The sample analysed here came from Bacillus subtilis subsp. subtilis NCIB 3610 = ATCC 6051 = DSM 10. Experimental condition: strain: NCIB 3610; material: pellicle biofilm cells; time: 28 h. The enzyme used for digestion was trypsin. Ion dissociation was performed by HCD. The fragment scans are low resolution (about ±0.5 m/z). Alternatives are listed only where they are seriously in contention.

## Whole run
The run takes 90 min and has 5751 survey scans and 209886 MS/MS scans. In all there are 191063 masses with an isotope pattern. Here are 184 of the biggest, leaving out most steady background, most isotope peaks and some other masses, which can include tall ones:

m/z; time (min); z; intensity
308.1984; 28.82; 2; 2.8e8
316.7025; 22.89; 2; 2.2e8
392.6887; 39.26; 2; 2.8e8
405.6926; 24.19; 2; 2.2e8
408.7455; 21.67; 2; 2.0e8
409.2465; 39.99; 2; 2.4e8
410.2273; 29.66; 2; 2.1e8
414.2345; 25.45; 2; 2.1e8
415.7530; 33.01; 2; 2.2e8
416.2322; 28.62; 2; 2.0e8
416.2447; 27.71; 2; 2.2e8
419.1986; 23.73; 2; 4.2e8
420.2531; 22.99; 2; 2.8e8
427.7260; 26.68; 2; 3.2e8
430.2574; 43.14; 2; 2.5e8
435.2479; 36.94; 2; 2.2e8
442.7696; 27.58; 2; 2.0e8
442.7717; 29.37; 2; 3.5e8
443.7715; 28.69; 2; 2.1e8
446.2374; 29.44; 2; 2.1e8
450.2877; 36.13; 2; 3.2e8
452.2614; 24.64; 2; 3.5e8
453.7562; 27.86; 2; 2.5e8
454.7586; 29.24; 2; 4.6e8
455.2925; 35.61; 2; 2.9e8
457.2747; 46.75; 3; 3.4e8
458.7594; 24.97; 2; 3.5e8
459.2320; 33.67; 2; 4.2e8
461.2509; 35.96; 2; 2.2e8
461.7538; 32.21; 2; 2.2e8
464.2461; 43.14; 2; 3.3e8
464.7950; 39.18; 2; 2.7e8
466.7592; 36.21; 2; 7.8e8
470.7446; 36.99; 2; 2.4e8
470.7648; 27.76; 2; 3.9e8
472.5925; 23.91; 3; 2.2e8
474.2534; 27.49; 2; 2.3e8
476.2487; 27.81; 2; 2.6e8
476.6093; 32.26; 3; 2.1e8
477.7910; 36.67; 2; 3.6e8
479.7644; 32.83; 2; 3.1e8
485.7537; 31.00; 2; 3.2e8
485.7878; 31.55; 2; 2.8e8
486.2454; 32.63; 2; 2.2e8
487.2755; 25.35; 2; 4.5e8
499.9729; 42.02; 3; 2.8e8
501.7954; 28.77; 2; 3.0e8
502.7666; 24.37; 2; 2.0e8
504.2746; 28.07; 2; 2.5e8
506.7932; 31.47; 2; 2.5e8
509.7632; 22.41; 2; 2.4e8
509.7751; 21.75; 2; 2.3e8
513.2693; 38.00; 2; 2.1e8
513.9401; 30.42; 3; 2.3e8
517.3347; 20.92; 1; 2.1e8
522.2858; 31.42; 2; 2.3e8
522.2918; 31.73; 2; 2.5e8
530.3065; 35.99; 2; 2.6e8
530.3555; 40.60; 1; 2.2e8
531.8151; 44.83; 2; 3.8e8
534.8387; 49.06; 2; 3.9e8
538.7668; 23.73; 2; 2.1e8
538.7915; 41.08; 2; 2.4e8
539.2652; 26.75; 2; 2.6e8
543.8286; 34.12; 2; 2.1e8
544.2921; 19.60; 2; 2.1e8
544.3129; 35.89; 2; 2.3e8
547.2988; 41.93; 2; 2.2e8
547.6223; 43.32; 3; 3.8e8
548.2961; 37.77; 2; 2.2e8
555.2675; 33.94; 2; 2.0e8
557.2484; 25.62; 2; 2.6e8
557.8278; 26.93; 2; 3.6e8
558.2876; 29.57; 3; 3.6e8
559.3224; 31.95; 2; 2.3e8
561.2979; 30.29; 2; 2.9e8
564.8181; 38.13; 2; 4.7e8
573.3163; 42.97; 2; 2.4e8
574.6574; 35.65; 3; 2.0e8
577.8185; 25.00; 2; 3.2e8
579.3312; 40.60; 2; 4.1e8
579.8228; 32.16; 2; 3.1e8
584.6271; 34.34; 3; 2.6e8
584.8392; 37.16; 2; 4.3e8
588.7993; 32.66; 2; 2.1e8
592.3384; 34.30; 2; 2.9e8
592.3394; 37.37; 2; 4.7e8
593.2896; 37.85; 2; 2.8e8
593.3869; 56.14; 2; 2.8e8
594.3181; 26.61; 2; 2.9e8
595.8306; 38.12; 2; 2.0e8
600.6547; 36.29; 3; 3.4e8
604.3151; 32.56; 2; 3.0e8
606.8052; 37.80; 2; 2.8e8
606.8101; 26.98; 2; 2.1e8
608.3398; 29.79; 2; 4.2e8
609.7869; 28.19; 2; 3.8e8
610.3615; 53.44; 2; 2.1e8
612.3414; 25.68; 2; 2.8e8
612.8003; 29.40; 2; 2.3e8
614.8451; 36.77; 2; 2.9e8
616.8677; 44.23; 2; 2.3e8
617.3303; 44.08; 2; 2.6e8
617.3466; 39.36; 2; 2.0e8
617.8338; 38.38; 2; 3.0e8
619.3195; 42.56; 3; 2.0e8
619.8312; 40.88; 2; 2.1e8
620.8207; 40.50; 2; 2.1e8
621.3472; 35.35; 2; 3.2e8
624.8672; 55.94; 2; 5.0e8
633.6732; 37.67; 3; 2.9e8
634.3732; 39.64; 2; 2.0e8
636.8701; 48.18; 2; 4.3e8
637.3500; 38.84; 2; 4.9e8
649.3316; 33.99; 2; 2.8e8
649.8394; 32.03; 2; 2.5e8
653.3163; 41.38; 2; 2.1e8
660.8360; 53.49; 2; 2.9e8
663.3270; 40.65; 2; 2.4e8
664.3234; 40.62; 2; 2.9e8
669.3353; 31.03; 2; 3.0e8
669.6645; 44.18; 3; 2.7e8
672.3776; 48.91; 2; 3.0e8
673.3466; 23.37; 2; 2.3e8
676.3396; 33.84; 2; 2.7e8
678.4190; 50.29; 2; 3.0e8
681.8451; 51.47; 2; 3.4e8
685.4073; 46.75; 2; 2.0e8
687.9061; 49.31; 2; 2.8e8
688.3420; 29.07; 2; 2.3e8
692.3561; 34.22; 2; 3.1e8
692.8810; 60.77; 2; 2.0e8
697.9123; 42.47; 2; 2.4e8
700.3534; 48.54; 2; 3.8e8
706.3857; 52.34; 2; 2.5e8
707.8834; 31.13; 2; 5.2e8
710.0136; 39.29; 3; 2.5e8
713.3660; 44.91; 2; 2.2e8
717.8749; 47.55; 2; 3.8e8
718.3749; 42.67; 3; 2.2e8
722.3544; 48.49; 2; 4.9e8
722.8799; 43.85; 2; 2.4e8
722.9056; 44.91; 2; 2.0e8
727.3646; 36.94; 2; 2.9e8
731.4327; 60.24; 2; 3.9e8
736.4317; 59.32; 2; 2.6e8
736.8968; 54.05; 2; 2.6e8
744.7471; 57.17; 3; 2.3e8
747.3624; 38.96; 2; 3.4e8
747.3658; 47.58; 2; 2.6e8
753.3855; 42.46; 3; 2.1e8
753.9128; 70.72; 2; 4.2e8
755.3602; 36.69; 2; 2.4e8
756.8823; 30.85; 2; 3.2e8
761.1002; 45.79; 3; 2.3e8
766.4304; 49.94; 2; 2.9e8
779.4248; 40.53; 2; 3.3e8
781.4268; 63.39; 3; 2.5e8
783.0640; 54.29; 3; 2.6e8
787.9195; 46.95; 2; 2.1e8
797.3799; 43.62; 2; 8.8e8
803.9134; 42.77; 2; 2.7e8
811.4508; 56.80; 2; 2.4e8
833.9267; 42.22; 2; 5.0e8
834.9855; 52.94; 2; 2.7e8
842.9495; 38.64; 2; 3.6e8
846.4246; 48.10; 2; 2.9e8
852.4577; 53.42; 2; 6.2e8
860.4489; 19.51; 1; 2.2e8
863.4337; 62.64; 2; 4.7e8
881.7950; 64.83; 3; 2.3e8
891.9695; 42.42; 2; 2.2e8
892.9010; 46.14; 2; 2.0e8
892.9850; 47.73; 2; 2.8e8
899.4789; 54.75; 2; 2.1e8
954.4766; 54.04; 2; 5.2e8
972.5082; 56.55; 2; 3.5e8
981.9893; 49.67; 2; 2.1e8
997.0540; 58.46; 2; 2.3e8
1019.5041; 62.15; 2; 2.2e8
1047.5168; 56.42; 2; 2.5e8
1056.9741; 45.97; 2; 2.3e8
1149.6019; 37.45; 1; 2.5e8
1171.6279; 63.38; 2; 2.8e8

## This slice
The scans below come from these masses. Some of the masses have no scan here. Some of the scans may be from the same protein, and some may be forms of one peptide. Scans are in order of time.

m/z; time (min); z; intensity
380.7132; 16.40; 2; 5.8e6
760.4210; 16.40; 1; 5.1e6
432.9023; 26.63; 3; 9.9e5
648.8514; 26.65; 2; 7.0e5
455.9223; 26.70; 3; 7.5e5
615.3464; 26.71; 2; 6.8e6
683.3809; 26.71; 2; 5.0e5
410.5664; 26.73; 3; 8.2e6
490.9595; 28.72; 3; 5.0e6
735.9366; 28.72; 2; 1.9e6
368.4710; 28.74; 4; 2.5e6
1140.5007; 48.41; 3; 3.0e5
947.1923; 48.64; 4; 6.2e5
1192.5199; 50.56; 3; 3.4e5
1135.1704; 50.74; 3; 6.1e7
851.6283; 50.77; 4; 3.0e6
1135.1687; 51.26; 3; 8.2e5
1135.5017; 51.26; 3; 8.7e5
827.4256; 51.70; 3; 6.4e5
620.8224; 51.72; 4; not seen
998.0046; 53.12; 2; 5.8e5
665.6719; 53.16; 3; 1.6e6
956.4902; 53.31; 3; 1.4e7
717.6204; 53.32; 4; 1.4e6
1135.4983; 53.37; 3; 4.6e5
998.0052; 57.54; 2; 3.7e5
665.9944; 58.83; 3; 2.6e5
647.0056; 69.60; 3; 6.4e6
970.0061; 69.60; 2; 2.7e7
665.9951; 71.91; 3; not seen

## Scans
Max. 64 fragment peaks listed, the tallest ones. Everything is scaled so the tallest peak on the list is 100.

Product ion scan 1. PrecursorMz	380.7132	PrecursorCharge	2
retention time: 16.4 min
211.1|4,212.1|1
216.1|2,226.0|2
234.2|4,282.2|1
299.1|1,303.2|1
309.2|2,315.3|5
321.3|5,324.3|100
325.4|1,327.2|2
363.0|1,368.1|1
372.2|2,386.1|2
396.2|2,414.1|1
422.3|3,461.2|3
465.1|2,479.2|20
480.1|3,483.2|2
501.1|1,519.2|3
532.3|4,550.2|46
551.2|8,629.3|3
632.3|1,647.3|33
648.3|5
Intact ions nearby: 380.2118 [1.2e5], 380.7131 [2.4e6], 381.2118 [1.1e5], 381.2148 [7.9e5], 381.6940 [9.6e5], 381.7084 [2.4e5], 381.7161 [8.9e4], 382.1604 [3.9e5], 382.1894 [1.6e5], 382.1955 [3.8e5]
Plausible peptides:
1) LPAGTSSK (prob. 99%)
Protein: Uncharacterized protein YxbC (yxbC, P46327)
Fragment annotation:
211.1	b2
234.2	y2
324.3	y7 2+
461.2	y5-H2O
479.2	y5
480.1	y5 isotope
532.3	y6-H2O
550.2	y6
551.2	y6 isotope
629.3	y7-H2O
647.3	y7
648.3	y7 isotope

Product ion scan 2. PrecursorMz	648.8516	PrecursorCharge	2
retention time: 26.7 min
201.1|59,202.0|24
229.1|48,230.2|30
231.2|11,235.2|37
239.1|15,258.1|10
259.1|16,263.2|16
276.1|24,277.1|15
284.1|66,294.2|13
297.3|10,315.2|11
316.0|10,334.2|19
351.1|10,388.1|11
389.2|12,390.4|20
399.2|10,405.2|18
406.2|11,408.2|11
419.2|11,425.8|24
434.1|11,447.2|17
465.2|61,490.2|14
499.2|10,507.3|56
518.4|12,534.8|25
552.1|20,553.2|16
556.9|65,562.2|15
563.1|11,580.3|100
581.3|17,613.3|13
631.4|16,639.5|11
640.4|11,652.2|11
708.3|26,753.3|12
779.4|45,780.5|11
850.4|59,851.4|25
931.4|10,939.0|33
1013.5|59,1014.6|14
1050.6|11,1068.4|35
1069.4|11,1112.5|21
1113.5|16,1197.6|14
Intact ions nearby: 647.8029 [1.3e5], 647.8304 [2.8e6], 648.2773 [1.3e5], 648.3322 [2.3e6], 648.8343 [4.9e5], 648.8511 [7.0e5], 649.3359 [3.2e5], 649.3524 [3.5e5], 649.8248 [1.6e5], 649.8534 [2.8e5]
Plausible peptides:
1) AIVYAAKN(+0.98)GGGFK (prob. 99%)
Protein: Uncharacterized protein YxbC (yxbC, P46327)
Fragment annotation:
276.1	y2-H2O
284.1	b3
294.2	y2
351.1	y3
390.4	y8 2+
408.2	y4
419.2	a4
425.8	y9 2+
447.2	b4
465.2	y5
490.2	a5
507.3	y10 2+
556.9	y11 2+
580.3	y6
581.3	y6 isotope
613.3	y12 2+
708.3	y7
779.4	y8
780.5	y8 isotope
850.4	y9
851.4	y9 isotope
1013.5	y10
1014.6	y10 isotope
1112.5	y11
1113.5	y11 isotope

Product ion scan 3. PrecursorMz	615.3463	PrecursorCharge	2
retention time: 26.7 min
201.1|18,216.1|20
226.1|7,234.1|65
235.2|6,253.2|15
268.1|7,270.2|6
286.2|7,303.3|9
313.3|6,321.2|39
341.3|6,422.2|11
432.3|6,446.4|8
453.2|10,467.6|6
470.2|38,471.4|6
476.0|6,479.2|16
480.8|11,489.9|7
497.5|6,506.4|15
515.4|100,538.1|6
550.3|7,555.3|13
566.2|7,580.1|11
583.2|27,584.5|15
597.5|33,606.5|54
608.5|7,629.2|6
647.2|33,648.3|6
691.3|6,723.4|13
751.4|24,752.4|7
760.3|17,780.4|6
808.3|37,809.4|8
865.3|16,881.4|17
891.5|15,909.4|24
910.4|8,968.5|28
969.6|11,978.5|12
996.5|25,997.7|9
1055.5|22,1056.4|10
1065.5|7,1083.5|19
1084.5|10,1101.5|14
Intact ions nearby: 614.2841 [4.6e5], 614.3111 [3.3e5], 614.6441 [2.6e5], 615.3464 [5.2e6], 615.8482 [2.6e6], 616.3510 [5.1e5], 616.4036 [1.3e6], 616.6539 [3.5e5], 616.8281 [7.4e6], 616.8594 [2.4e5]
Against scan 1, this peptide measures about 469.27 Da heavier. Shared peaks include that scan's y2, y5, y6 and y7.
Plausible peptides:
1) AELRLPAGTSSK (prob. 99%)
Protein: Uncharacterized protein YxbC (yxbC, P46327)
Fragment annotation:
201.1	b2
216.1	y2-H2O
234.1	y2
286.2	a3
321.2	y3
422.2	y4
453.2	b4-NH3
470.2	b4
471.4	b4 isotope
479.2	y5
506.4	y10-H2O 2+
515.4	y10 2+
550.3	y6
555.3	a5
566.2	b5-NH3
583.2	b5
606.5	precursor-H2O 2+
629.2	y7-H2O
647.2	y7
648.3	y7 isotope
723.4	a7
751.4	b7
752.4	b7 isotope
760.3	y8
780.4	a8
808.3	b8
809.4	b8 isotope
881.4	a9
891.5	b9-H2O
909.4	b9
910.4	b9 isotope
968.5	a10
978.5	b10-H2O
996.5	b10
1055.5	a11
1065.5	b11-H2O
1083.5	b11
1084.5	b11 isotope

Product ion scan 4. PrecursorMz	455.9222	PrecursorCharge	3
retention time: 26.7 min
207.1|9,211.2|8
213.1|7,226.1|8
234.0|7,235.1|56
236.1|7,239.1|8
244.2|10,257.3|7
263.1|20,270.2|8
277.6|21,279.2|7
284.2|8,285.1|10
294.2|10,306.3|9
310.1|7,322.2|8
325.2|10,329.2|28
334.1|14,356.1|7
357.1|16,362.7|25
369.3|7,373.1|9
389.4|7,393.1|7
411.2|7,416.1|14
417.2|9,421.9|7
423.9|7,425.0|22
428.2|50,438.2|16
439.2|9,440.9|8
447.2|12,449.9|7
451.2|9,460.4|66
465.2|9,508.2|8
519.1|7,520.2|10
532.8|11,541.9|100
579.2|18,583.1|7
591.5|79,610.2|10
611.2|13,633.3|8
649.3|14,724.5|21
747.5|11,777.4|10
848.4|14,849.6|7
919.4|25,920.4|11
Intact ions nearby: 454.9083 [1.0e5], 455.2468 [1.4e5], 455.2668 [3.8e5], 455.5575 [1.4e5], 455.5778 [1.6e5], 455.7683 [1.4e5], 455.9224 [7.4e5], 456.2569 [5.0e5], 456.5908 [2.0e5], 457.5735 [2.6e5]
Plausible peptides:
1) AIVYAAK(+70.04)NGGGFK (prob. 40%)
Protein: Uncharacterized protein YxbC (yxbC, P46327), if the peptide is right
Fragment annotation:
284.2	b3
294.2	y2
334.1	y3-NH3
389.4	y7 2+
425.0	y8 2+
447.2	b4 or y5-H2O
451.2	b8 2+
460.4	y9 2+
465.2	y5
508.2	b10 2+
541.9	y10 2+
579.2	y6
591.5	y11 2+
610.2	b12 2+
777.4	y7
848.4	y8
849.6	y8 isotope
919.4	y9
920.4	y9 isotope

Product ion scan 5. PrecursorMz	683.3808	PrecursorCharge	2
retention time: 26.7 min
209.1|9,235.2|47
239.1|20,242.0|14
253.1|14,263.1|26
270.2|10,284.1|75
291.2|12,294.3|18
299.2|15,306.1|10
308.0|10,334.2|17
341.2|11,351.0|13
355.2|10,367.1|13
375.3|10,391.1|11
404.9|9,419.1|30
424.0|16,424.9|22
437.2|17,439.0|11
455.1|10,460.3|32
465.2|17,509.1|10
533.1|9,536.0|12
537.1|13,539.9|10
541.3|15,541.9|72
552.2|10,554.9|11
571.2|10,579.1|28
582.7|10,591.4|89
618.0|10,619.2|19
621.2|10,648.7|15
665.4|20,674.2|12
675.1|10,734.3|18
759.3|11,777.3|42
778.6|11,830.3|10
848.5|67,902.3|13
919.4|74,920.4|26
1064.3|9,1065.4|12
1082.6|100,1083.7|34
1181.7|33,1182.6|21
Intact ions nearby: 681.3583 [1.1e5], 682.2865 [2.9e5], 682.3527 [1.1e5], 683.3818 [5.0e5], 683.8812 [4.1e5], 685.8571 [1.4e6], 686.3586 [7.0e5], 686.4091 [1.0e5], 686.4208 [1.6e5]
Relative to scan 2, the neutral mass is about 69.06 Da heavier. Recurring here: that scan's b3, y2, y3 and y5. Shifted by that mass, divided by the ion's charge: scan 2's y7 to 777.3, y8 to 848.5, y8 2+ to 424.9, y9 to 919.4, y9 2+ to 460.3.
Plausible peptides:
1) AIVYAAK(+70.04)NGGGFK (prob. 80%)
Protein: Uncharacterized protein YxbC (yxbC, P46327), if the peptide is right
Fragment annotation:
284.1	b3
294.3	y2
334.2	y3-NH3
351.0	y3
424.9	y8 2+
460.3	y9 2+
465.2	y5
541.9	y10 2+
591.4	y11 2+
674.2	precursor-H2O 2+
777.3	y7
848.5	y8
919.4	y9
920.4	y9 isotope
1082.6	y10
1083.7	y10 isotope
1181.7	y11
1182.6	y11 isotope

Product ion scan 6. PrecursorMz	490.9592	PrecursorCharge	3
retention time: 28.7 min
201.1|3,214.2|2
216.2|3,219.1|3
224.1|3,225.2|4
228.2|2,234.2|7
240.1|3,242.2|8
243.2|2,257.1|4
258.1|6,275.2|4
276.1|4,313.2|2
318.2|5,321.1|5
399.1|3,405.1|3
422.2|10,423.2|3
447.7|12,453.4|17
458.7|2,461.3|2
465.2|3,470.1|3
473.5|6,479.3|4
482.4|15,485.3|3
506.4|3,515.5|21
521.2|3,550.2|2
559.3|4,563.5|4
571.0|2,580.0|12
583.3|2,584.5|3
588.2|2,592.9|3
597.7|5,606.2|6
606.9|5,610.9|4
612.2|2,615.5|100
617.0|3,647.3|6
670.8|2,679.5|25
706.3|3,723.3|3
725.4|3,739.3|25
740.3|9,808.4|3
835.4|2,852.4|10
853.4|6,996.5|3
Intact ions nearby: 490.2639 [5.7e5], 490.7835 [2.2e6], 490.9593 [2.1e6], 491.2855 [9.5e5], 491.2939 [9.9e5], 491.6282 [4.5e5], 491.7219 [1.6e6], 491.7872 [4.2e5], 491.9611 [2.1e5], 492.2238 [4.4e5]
Against scan 3, this peptide measures about 241.18 Da heavier. The peaks in common include scan 3's y2, y3, y4, y5, y6, y7 and y10 2+.
Plausible peptides:
1) LKAELRLPAGTSSK (prob. 99%)
Protein: Uncharacterized protein YxbC (yxbC, P46327)
Fragment annotation:
214.2	a2
216.2	y2-H2O
225.2	b2-NH3
234.2	y2
242.2	b2
313.2	b3
321.1	y3
422.2	y4
423.2	y4 isotope
453.4	y13 3+
458.7	y9 2+
479.3	y5
515.5	y10 2+
550.2	y6
580.0	y11 2+
615.5	y12 2+
647.3	y7
679.5	y13 2+

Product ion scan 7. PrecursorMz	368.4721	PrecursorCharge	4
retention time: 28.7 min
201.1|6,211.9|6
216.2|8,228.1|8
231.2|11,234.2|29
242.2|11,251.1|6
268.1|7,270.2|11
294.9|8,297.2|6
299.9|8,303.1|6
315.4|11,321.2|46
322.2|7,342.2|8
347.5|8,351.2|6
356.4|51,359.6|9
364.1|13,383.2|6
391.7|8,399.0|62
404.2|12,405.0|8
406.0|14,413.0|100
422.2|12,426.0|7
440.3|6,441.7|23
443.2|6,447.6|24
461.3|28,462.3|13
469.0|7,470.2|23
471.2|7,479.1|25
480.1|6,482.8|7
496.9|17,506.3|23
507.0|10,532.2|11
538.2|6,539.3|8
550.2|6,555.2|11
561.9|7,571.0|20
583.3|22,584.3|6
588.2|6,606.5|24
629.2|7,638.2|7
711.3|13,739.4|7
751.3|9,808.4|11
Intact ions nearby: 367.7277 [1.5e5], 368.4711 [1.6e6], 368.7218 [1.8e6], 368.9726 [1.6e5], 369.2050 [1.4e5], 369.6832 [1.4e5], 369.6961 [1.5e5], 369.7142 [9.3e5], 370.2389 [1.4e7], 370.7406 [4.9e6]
The same neutral mass as scan 6, at another charge and at about the same time. Recurring here: that scan's b2, y2, y3, y4, y5 and y6.
Plausible peptides:
1) LKAELRLPAGTSSK (prob. 99%)
Protein: Uncharacterized protein YxbC (yxbC, P46327)
Fragment annotation:
216.2	y2-H2O
234.2	y2
242.2	b2
303.1	y3-H2O
321.2	y3
356.4	b6 2+
364.1	precursor-H2O 4+
413.0	b7 2+
422.2	y4
461.3	b8 2+ or y5-H2O
479.1	y5
480.1	y5 isotope
496.9	b9 2+
532.2	y6-H2O
538.2	b5-NH3
550.2	y6
555.2	b5
711.3	b6

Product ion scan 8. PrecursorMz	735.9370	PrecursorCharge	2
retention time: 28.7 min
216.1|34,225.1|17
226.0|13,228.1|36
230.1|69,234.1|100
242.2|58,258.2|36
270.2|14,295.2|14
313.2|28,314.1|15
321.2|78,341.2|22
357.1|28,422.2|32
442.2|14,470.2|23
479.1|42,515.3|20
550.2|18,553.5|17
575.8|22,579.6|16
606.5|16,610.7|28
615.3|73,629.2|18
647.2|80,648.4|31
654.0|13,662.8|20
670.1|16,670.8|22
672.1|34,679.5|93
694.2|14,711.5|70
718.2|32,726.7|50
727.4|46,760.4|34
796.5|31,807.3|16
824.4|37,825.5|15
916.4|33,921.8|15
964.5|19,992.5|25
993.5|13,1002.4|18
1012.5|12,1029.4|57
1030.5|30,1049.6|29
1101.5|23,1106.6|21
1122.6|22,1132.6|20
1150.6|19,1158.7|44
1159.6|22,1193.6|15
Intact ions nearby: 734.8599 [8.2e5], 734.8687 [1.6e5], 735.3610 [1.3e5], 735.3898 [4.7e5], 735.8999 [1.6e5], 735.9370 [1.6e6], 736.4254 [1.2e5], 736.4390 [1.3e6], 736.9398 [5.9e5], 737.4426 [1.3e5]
Same neutral mass as scan 7, at another charge and at about the same time. Shared peaks include that scan's b2, b6, y2, y3, y4, y5 and y6.
Plausible peptides:
1) LKAELRLPAGTSSK (prob. 99%)
Protein: Uncharacterized protein YxbC (yxbC, P46327)
Fragment annotation:
225.1	b2-NH3
234.1	y2
242.2	b2
295.2	b3-H2O
313.2	b3
321.2	y3
422.2	y4
442.2	b4
479.1	y5
515.3	y10 2+
550.2	y6
615.3	y12 2+
629.2	y7-H2O
647.2	y7
679.5	y13 2+
711.5	b6
726.7	precursor-H2O 2+
760.4	y8
807.3	b7-NH3
824.4	b7
825.5	b7 isotope
916.4	y9
992.5	b9
993.5	b9 isotope
1012.5	y10-NH3
1029.4	y10
1030.5	y10 isotope
1049.6	b10
1132.6	b11-H2O
1150.6	b11
1158.7	y11
1159.6	y11 isotope

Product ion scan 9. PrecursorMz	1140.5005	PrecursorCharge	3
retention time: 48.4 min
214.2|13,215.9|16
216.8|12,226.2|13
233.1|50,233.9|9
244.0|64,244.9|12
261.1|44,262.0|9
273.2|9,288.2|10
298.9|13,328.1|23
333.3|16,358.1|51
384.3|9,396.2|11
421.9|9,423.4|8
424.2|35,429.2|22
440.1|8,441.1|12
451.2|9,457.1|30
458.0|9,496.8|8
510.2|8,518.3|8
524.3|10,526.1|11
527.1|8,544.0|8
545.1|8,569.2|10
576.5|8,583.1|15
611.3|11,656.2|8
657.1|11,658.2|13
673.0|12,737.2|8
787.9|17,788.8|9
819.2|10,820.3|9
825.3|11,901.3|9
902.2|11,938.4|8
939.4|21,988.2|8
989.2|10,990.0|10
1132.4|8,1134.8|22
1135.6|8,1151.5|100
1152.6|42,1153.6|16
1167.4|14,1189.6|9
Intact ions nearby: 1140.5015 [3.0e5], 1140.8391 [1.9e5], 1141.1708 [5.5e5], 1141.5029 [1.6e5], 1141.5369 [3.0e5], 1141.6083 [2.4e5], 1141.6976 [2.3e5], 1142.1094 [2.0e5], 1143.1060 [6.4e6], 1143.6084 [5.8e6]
Plausible peptides:
1) NENVSNPM(+15.99)QHYDLSEAPYYPDDLQSYWK (prob. 99%)
Protein: Uncharacterized protein YxbC (yxbC, P46327)
Fragment annotation:
244.0	b2
358.1	b3
429.2	a4
440.1	b4-NH3
457.1	b4
458.0	b4 isotope
583.1	y4
658.2	b6
737.2	b7-H2O
787.9	y12 2+
902.2	b8
939.4	y7
1151.5	y9
1152.6	y9 isotope
1167.4	b10

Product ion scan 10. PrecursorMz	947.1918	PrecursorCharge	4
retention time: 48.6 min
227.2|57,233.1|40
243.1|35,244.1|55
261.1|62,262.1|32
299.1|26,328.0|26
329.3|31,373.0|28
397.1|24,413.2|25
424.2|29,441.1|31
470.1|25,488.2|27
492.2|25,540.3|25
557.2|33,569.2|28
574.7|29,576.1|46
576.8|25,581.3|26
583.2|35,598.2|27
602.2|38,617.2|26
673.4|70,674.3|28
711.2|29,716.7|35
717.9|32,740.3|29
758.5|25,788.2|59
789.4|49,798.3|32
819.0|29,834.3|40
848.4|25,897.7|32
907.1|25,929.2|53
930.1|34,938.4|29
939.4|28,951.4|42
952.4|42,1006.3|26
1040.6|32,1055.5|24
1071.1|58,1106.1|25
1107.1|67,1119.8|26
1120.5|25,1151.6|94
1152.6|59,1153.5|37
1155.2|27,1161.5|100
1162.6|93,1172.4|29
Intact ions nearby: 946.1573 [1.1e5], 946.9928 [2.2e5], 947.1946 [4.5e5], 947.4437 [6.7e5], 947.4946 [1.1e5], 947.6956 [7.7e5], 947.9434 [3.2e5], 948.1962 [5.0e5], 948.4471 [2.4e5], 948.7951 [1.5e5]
Plausible peptides:
1) LAK(+70.04)NENVSNPMQHYDLSEAPYYPDDLQSYWK (prob. 30%)
Protein: Uncharacterized protein YxbC (yxbC, P46327), if the peptide is right
Fragment annotation:
569.2	b10 2+
583.2	y4
711.2	y5
740.3	b6
1040.6	b9
1071.1	b18 2+
1120.5	b10-NH3
1151.6	y9
1152.6	y9 isotope
1155.2	b20 2+

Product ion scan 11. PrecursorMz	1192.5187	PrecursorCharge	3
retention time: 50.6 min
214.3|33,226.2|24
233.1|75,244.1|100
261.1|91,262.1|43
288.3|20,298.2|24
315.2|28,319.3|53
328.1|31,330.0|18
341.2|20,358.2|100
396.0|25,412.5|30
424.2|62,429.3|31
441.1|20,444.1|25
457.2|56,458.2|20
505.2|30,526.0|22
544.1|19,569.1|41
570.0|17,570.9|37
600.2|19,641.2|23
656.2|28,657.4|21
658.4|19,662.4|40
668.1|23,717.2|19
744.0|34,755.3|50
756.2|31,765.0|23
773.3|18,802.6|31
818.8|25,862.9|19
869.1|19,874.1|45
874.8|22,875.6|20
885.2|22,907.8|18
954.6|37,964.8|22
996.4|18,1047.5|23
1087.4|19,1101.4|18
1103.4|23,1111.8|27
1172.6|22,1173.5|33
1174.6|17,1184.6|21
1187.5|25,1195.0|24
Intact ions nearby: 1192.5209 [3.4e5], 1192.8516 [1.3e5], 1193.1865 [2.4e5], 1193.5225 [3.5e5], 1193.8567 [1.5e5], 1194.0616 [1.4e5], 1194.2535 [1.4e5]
Compared with scan 9, the neutral mass is about 156.05 Da heavier. Recurring here: scan 9's b2, b3 and b4.
Plausible peptides:
1) NENVSNPMQHYDLSEAPYYPDDLQSYWKGD (prob. 99%)
Protein: Uncharacterized protein YxbC (yxbC, P46327)
Fragment annotation:
226.2	b2-H2O
244.1	b2
319.3	y3
358.2	b3
457.2	b4
458.2	b4 isotope
505.2	y4
544.1	b5
641.2	b6-NH3
662.4	y11 2+
668.1	y5
744.0	y12 2+
755.3	y6 or b7
874.1	y14 2+
996.4	y8
1111.8	y28 3+

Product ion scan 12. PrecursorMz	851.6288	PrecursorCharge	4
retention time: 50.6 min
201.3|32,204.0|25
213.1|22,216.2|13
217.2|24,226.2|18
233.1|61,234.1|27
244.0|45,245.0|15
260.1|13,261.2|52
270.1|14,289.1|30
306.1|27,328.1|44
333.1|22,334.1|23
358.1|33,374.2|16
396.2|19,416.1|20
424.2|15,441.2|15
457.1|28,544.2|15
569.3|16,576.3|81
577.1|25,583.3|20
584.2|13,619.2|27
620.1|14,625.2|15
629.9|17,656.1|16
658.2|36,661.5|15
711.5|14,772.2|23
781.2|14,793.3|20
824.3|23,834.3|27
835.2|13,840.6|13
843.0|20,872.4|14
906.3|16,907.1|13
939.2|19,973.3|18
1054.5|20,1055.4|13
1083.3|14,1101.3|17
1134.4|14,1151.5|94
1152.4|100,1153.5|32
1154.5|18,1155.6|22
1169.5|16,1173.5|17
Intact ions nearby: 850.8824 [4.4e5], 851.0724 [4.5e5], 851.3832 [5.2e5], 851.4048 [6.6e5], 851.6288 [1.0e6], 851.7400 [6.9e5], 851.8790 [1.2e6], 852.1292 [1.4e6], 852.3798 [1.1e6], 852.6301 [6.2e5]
Compared with scan 9, the neutral mass is about 15.99 Da lighter. Shared peaks include that scan's b2, b3, b4, b6 and y4.
Plausible peptides:
1) NENVSNPMQHYDLSEAPYYPDDLQSYWK (prob. 90%)
Protein: Uncharacterized protein YxbC (yxbC, P46327)
Fragment annotation:
244.0	b2
333.1	y2
358.1	b3
457.1	b4
544.2	b5
576.3	b10 2+ or y9 2+
583.3	y4
658.2	b6
824.3	y6
906.3	b16-H2O 2+
1054.5	y8
1055.4	y8 isotope
1134.4	b10-NH3 or y9-NH3
1151.5	y9 or b10

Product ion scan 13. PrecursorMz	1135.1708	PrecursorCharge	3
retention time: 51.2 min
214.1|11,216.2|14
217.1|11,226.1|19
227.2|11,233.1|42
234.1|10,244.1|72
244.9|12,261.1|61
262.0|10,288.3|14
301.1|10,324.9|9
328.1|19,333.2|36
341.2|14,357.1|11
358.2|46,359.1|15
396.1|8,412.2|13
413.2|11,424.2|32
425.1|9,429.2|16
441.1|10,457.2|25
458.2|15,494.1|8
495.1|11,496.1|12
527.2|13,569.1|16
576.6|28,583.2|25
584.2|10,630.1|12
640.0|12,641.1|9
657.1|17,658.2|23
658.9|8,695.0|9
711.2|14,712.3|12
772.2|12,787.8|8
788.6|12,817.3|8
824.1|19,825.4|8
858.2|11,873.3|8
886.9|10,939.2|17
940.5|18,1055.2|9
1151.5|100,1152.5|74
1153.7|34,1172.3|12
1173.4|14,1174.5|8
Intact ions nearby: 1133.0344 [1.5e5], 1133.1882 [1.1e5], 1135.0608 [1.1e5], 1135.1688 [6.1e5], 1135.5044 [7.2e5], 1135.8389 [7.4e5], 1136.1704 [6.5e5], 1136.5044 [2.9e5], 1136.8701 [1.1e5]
Same neutral mass as scan 12, in a different charge state. Recurring here: scan 12's b2, b3, b4, y2 and y4.
Plausible peptides:
1) NENVSNPMQHYDLSEAPYYPDDLQSYWK (prob. 99%)
Protein: Uncharacterized protein YxbC (yxbC, P46327)
Fragment annotation:
226.1	b2-H2O
244.1	b2
333.2	y2
358.2	b3
359.1	b3 isotope
429.2	a4
457.2	b4
496.1	y3
527.2	b5-NH3
576.6	y9 2+ or b10 2+
583.2	y4
584.2	y4 isotope
711.2	y5
787.8	y12 2+
1151.5	y9 or b10

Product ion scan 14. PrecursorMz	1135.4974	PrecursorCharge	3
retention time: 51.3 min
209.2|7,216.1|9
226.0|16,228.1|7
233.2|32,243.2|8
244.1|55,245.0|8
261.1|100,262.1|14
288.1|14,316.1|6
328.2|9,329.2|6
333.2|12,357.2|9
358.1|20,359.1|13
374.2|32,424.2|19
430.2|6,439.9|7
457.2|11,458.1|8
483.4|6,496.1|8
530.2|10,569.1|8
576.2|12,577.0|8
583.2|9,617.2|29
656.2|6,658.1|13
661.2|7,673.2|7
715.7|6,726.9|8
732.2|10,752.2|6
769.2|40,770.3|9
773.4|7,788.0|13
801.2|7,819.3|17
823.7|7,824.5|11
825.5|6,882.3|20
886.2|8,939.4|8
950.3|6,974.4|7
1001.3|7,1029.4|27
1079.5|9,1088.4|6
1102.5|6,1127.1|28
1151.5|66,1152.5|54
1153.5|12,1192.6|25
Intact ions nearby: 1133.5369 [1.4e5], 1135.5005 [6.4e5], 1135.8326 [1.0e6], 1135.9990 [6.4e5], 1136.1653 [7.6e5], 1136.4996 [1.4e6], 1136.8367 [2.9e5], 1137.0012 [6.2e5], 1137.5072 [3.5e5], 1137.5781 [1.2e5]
Plausible peptides:
1) NENVSNPMQ(+0.98)HYDLSEAPYYPDDLQSYWK (prob. 50%)
2) NENVSN(+0.98)PMQHYDLSEAPYYPDDLQSYWK (prob. 20%)
3) NEN(+0.98)VSNPMQHYDLSEAPYYPDDLQSYWK (prob. 10%)
4) N(+0.98)ENVSNPMQHYDLSEAPYYPDDLQSYWK (prob. 10%)
Protein: Uncharacterized protein YxbC (yxbC, P46327)
Fragment annotation for the first candidate:
216.1	a2
226.0	b2-H2O
244.1	b2
316.1	y2-NH3
333.2	y2
358.1	b3
457.2	b4
576.2	y9 2+
583.2	y4
715.7	b12 2+
788.0	y12 2+
824.5	y6
825.5	y6 isotope
939.4	y7
1127.1	y18 2+
1151.5	y9

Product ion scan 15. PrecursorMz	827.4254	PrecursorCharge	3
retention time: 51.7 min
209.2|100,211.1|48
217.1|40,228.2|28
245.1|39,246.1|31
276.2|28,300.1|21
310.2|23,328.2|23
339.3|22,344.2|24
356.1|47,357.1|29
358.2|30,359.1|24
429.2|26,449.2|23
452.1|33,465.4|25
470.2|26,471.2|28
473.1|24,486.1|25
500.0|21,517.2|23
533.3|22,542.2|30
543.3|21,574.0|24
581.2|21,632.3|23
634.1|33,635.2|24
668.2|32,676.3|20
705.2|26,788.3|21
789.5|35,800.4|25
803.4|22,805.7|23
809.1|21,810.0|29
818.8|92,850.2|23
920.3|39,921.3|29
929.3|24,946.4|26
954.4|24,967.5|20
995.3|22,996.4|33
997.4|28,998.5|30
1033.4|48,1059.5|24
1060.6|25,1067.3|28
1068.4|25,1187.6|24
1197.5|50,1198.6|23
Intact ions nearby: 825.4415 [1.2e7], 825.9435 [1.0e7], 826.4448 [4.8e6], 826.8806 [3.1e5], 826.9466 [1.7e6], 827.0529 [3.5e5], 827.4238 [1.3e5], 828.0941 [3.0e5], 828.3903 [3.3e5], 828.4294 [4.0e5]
Plausible peptides:
1) AHFDAYTNLIFQIQGEK(+70.04)TWK (prob. 55%)
2) AHFDAYTNLIFQIQGEKTWK(+70.04) (prob. 35%)
Protein: Uncharacterized protein YxbC (yxbC, P46327)
Fragment annotation for the first candidate:
328.2	a3
356.1	b3
471.2	b4
517.2	b9 2+
542.2	b5
574.0	b10 2+
632.3	y4
668.2	y10 2+
705.2	b6
788.3	b7-H2O
800.4	y6-H2O
920.3	b8
921.3	b8 isotope
946.4	y7
1033.4	b9
1059.5	y8
1187.6	y9

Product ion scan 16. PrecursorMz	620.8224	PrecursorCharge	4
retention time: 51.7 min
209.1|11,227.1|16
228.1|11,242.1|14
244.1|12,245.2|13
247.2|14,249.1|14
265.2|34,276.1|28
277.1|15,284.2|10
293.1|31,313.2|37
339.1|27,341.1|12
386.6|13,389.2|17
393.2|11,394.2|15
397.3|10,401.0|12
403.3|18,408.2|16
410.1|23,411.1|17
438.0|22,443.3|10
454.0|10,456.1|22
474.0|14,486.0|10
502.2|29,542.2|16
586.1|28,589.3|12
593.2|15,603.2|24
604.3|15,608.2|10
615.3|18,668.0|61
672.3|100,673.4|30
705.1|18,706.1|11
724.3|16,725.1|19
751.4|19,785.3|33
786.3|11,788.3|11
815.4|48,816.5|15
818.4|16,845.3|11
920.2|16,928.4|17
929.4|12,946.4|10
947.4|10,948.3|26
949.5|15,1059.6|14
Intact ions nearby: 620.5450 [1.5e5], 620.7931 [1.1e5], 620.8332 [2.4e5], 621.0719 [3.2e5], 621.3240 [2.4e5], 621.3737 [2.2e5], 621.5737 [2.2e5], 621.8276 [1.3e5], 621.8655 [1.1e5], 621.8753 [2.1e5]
Plausible peptides:
1) AHFDAYTNLIFQIQGEK(+70.04)TWK (prob. 55%)
2) AHFDAYTNLIFQIQGEKTWK(+70.04) (prob. 15%)
Protein: Uncharacterized protein YxbC (yxbC, P46327), if the peptide is right
Fragment annotation for the first candidate:
209.1	b2
474.0	y7 2+
542.2	b5
615.3	y4-NH3
668.0	y10 2+
724.3	y11 2+
788.3	b7-H2O
818.4	y6
946.4	y7
1059.6	y8

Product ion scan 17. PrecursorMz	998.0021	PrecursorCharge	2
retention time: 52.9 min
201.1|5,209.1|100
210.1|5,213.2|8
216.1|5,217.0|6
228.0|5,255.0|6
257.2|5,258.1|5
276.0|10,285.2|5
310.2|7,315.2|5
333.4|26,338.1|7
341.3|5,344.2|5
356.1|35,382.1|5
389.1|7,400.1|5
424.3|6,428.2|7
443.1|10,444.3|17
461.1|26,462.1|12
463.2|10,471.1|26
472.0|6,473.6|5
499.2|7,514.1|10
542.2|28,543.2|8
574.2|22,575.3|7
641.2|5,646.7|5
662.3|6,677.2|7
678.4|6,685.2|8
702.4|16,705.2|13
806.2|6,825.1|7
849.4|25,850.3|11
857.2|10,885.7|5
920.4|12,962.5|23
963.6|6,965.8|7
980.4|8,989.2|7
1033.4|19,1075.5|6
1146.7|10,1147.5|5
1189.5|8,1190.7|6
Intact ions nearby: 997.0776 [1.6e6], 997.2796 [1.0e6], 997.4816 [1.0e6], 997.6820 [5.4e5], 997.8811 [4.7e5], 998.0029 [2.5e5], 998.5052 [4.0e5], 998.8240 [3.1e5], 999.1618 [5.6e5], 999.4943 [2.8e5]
Plausible peptides:
1) AHFDAYTNLIFQIQGEK (prob. 99%)
Protein: Uncharacterized protein YxbC (yxbC, P46327)
Fragment annotation:
209.1	b2
258.1	y2-H2O
276.0	y2
315.2	y3-H2O
338.1	b3-H2O
356.1	b3
443.1	a4
444.3	y4-NH3
461.1	y4
471.1	b4
472.0	b4 isotope
514.1	a5
542.2	b5
543.2	b5 isotope
574.2	y5
575.3	y5 isotope
677.2	a6
702.4	y6
705.2	b6
806.2	b7
849.4	y7
850.3	y7 isotope
920.4	b8
962.5	y8
963.6	y8 isotope
1033.4	b9
1075.5	y9
1189.5	y10
1190.7	y10 isotope

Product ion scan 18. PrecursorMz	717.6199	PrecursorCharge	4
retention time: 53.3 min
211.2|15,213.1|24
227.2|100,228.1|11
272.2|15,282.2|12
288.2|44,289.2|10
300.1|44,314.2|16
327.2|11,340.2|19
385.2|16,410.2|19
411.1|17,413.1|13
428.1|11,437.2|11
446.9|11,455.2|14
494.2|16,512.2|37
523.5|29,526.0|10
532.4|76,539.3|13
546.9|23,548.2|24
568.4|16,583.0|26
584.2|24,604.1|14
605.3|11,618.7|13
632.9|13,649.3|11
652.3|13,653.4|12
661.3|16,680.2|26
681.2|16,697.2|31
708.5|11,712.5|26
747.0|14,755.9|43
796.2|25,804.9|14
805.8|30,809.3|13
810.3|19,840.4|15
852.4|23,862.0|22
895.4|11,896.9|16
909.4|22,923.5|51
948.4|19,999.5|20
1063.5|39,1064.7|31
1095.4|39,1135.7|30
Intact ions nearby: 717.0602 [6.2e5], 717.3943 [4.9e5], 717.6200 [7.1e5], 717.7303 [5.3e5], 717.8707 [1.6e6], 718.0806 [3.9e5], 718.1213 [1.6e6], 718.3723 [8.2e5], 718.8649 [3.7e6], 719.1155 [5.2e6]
Plausible peptides:
1) GDPPKEDLPDAEIVNLTPGTM(+15.99)LYLPR (prob. 90%)
Protein: Uncharacterized protein YxbC (yxbC, P46327)
Fragment annotation:
272.2	y2
385.2	y3
532.4	y9 2+
548.2	y4
568.4	b11 2+
583.0	y10 2+
632.9	b12 2+
661.3	y5
796.2	b15 2+
852.4	b8 or b16 2+
909.4	y7
1063.5	y9
1135.7	b11

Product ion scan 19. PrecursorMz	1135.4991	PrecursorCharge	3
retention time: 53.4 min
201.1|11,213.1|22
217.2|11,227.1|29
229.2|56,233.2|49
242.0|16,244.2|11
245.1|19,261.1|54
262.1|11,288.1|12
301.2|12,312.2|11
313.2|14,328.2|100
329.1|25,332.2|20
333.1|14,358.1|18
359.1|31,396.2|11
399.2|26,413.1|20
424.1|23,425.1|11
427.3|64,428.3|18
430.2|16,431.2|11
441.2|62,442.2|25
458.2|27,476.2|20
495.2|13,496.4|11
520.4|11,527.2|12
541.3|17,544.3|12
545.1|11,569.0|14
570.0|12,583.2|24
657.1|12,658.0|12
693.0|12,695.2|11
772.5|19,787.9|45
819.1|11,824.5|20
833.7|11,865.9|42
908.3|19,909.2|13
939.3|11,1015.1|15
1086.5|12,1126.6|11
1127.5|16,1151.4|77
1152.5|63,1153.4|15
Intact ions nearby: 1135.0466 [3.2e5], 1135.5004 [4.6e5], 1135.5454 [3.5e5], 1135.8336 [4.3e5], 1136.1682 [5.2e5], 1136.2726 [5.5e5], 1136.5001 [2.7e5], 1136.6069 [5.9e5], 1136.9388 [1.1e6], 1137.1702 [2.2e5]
Compared with scan 9, the neutral mass is about 15.00 Da lighter. Shared peaks include that scan's y4, y9 and y12 2+.
Plausible peptides:
1) N(+0.98)ENVSNPMQHYDLSEAPYYPDDLQSYWK (prob. 60%)
2) NEN(+0.98)VSNPMQHYDLSEAPYYPDDLQSYWK (prob. 30%)
Protein: Uncharacterized protein YxbC (yxbC, P46327)
Fragment annotation for the first candidate:
227.1	b2-H2O
245.1	b2
359.1	b3
430.2	a4
458.2	b4
527.2	b5-H2O
583.2	y4
772.5	b13 2+
787.9	y12 2+
824.5	y6
1151.4	y9

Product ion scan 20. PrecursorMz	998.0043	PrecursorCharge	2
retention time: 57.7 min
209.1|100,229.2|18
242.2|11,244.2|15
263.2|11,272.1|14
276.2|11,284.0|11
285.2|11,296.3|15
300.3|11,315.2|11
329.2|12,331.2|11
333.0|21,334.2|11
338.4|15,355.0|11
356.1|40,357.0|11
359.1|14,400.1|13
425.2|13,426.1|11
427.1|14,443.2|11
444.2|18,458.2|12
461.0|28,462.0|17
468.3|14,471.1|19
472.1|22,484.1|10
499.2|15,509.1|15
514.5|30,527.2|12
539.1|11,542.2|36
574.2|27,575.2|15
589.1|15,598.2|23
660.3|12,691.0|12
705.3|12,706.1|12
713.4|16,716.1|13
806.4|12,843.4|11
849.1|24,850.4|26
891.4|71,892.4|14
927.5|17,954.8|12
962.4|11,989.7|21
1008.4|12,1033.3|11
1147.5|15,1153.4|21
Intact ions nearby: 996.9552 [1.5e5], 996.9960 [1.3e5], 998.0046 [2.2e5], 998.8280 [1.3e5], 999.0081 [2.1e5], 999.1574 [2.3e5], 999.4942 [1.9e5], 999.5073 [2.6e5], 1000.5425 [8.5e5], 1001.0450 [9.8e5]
Same precursor as scan 17, but 5 min later. The peaks in common include that scan's b6, b7, b9, y2, y4, y5, y7 and y8.
Plausible peptides:
1) AHFDAYTNLIFQIQGEK (prob. 99%)
Protein: Uncharacterized protein YxbC (yxbC, P46327)
Fragment annotation:
209.1	b2
276.2	y2
333.0	y3
356.1	b3
357.0	b3 isotope
443.2	a4 or y4-H2O
461.0	y4
471.1	b4
542.2	b5
574.2	y5
705.3	b6
806.4	b7
849.1	y7
962.4	y8
1033.3	b9

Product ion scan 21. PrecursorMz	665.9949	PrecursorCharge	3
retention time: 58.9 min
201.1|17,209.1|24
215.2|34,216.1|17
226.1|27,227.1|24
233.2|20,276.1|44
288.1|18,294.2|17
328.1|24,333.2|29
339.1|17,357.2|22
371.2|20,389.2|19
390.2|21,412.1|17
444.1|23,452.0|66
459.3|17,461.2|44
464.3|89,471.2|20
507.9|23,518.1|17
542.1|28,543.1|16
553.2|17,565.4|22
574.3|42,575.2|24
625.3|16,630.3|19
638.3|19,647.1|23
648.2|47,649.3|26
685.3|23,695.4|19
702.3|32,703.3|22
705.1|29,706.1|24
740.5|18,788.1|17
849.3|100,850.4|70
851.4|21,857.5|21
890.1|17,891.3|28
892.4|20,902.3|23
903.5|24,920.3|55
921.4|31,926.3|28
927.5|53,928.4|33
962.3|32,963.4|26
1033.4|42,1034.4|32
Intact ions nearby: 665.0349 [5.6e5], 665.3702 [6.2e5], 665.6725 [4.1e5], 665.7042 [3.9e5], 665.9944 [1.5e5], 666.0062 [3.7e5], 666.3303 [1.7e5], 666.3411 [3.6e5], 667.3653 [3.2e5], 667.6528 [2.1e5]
Plausible peptides:
1) AHFDAYTNLIFQ(+0.98)IQGEK (prob. 45%)
2) AHFDAYTN(+0.98)LIFQIQGEK (prob. 25%)
Protein: Uncharacterized protein YxbC (yxbC, P46327), if the peptide is right
Fragment annotation for the first candidate:
209.1	b2
276.1	y2
328.1	a3
333.2	y3
444.1	y4-NH3
461.2	y4
471.2	b4
542.1	b5
574.3	y5
685.3	y6-H2O
703.3	y6
850.4	y7
851.4	y7 isotope
902.3	b8-H2O
920.3	b8
921.4	b8 isotope
1033.4	b9
1034.4	b9 isotope

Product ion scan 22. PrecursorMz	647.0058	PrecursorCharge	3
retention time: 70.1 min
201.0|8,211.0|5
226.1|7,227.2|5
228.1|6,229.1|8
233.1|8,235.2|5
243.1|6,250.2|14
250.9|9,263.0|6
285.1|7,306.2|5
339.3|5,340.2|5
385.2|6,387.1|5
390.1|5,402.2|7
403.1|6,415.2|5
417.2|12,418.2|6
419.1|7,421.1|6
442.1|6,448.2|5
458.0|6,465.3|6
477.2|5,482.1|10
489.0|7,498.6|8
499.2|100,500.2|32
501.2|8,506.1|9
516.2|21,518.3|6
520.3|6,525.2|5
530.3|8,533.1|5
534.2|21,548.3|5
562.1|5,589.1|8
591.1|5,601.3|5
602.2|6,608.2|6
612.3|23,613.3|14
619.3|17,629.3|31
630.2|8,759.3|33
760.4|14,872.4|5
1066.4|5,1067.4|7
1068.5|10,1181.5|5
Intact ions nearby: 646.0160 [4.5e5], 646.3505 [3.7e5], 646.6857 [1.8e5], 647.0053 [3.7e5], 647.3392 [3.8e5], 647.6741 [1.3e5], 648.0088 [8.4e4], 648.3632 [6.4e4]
Plausible peptides:
1) GAALEFDFTDLFIPQVR (prob. 90%)
Protein: Uncharacterized protein YxbC (yxbC, P46327)
Fragment annotation:
250.2	y4 2+
285.1	a4
402.2	y3
417.2	b8-H2O 2+
442.1	b5
482.1	y4-NH3
499.2	y4
500.2	y4 isotope
525.2	b10-H2O 2+
534.2	b10 2+
589.1	b6
612.3	y5
759.3	y6
760.4	y6 isotope
872.4	y7
1067.4	b10

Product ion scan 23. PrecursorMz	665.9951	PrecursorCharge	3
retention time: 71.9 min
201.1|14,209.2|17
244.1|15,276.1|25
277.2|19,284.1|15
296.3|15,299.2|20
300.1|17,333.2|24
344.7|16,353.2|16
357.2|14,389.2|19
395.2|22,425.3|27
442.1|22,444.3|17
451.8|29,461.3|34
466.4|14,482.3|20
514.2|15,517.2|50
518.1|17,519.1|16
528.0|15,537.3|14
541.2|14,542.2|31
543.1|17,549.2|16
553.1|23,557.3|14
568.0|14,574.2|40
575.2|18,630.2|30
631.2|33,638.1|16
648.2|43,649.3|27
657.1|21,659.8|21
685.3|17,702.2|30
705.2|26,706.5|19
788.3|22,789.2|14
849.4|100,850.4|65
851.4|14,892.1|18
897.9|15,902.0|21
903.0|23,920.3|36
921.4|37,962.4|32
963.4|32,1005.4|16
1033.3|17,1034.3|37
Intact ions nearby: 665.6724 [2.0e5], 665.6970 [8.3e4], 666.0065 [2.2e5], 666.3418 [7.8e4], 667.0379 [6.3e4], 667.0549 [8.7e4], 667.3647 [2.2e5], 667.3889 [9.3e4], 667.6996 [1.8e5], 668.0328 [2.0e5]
Compared with scan 20, this peptide measures about 0.97 Da heavier. The peaks in common include that scan's b2, b5, b6, y2, y3, y5, y7 and y8.
Plausible peptides:
1) AHFDAYTN(+0.98)LIFQIQGEK (prob. 65%)
2) AHFDAYTNLIFQ(+0.98)IQGEK (prob. 5%)
Protein: Uncharacterized protein YxbC (yxbC, P46327), if the peptide is right
Fragment annotation for the first candidate:
209.2	b2
276.1	y2
333.2	y3
353.2	b6 2+
425.3	y7 2+
461.3	y4 or b8 2+
542.2	b5
557.3	y5-NH3
574.2	y5
575.2	y5 isotope
648.2	b11 2+
685.3	y6-NH3
702.2	y6
705.2	b6
788.3	b7-H2O
789.2	b7-H2O isotope
849.4	y7
850.4	y7 isotope
921.4	b8
962.4	y8
1034.3	b9

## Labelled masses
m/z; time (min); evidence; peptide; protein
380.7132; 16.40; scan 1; LPAGTSSK; yxbC
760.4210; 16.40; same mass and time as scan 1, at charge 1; LPAGTSSK; yxbC
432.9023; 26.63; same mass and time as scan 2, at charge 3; AIVYAAKN(+0.98)GGGFK; yxbC
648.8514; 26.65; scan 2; AIVYAAKN(+0.98)GGGFK; yxbC
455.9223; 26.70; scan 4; AIVYAAK(+70.04)NGGGFK (only a guess); yxbC, if the peptide is right
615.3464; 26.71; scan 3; AELRLPAGTSSK; yxbC
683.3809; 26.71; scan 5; AIVYAAK(+70.04)NGGGFK (uncertain); yxbC, if the peptide is right
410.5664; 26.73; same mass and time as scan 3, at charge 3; AELRLPAGTSSK; yxbC
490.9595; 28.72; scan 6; LKAELRLPAGTSSK; yxbC
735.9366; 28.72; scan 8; LKAELRLPAGTSSK; yxbC
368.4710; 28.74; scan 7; LKAELRLPAGTSSK; yxbC
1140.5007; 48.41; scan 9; NENVSNPM(+15.99)QHYDLSEAPYYPDDLQSYWK; yxbC
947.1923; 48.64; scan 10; LAK(+70.04)NENVSNPMQHYDLSEAPYYPDDLQSYWK (only a guess); yxbC, if the peptide is right
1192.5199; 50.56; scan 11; NENVSNPMQHYDLSEAPYYPDDLQSYWKGD; yxbC
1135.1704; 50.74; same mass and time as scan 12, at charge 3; NENVSNPMQHYDLSEAPYYPDDLQSYWK; yxbC
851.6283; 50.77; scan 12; NENVSNPMQHYDLSEAPYYPDDLQSYWK; yxbC
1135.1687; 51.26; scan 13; NENVSNPMQHYDLSEAPYYPDDLQSYWK; yxbC
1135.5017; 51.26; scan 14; NENVSNPMQ(+0.98)HYDLSEAPYYPDDLQSYWK (site uncertain); yxbC
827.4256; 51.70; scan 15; AHFDAYTNLIFQIQGEK(+70.04)TWK (site uncertain); yxbC
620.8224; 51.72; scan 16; AHFDAYTNLIFQIQGEK(+70.04)TWK (uncertain); yxbC, if the peptide is right
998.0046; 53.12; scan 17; AHFDAYTNLIFQIQGEK; yxbC
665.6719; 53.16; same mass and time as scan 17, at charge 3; AHFDAYTNLIFQIQGEK; yxbC
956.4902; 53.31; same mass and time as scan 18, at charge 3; GDPPKEDLPDAEIVNLTPGTM(+15.99)LYLPR; yxbC
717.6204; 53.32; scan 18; GDPPKEDLPDAEIVNLTPGTM(+15.99)LYLPR; yxbC
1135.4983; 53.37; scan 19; N(+0.98)ENVSNPMQHYDLSEAPYYPDDLQSYWK (site uncertain); yxbC
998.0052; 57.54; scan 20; AHFDAYTNLIFQIQGEK; yxbC
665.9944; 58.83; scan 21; AHFDAYTNLIFQ(+0.98)IQGEK (only a guess); yxbC, if the peptide is right
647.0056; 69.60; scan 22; GAALEFDFTDLFIPQVR; yxbC
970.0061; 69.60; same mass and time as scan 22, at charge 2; GAALEFDFTDLFIPQVR; yxbC
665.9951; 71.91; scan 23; AHFDAYTN(+0.98)LIFQIQGEK (uncertain); yxbC, if the peptide is right

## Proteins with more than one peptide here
- Scans 1, 2, 3, 6, 7, 8, 9, 11, 12, 13, 14, 15, 17, 18, 19, 20 and 22: 10 peptides of Uncharacterized protein YxbC (yxbC, P46327). These scans cover residues 95-111, 117-163 and 167-220 of its 330 residues. Scans 4, 5, 10, 16, 21 and 23 may belong here too.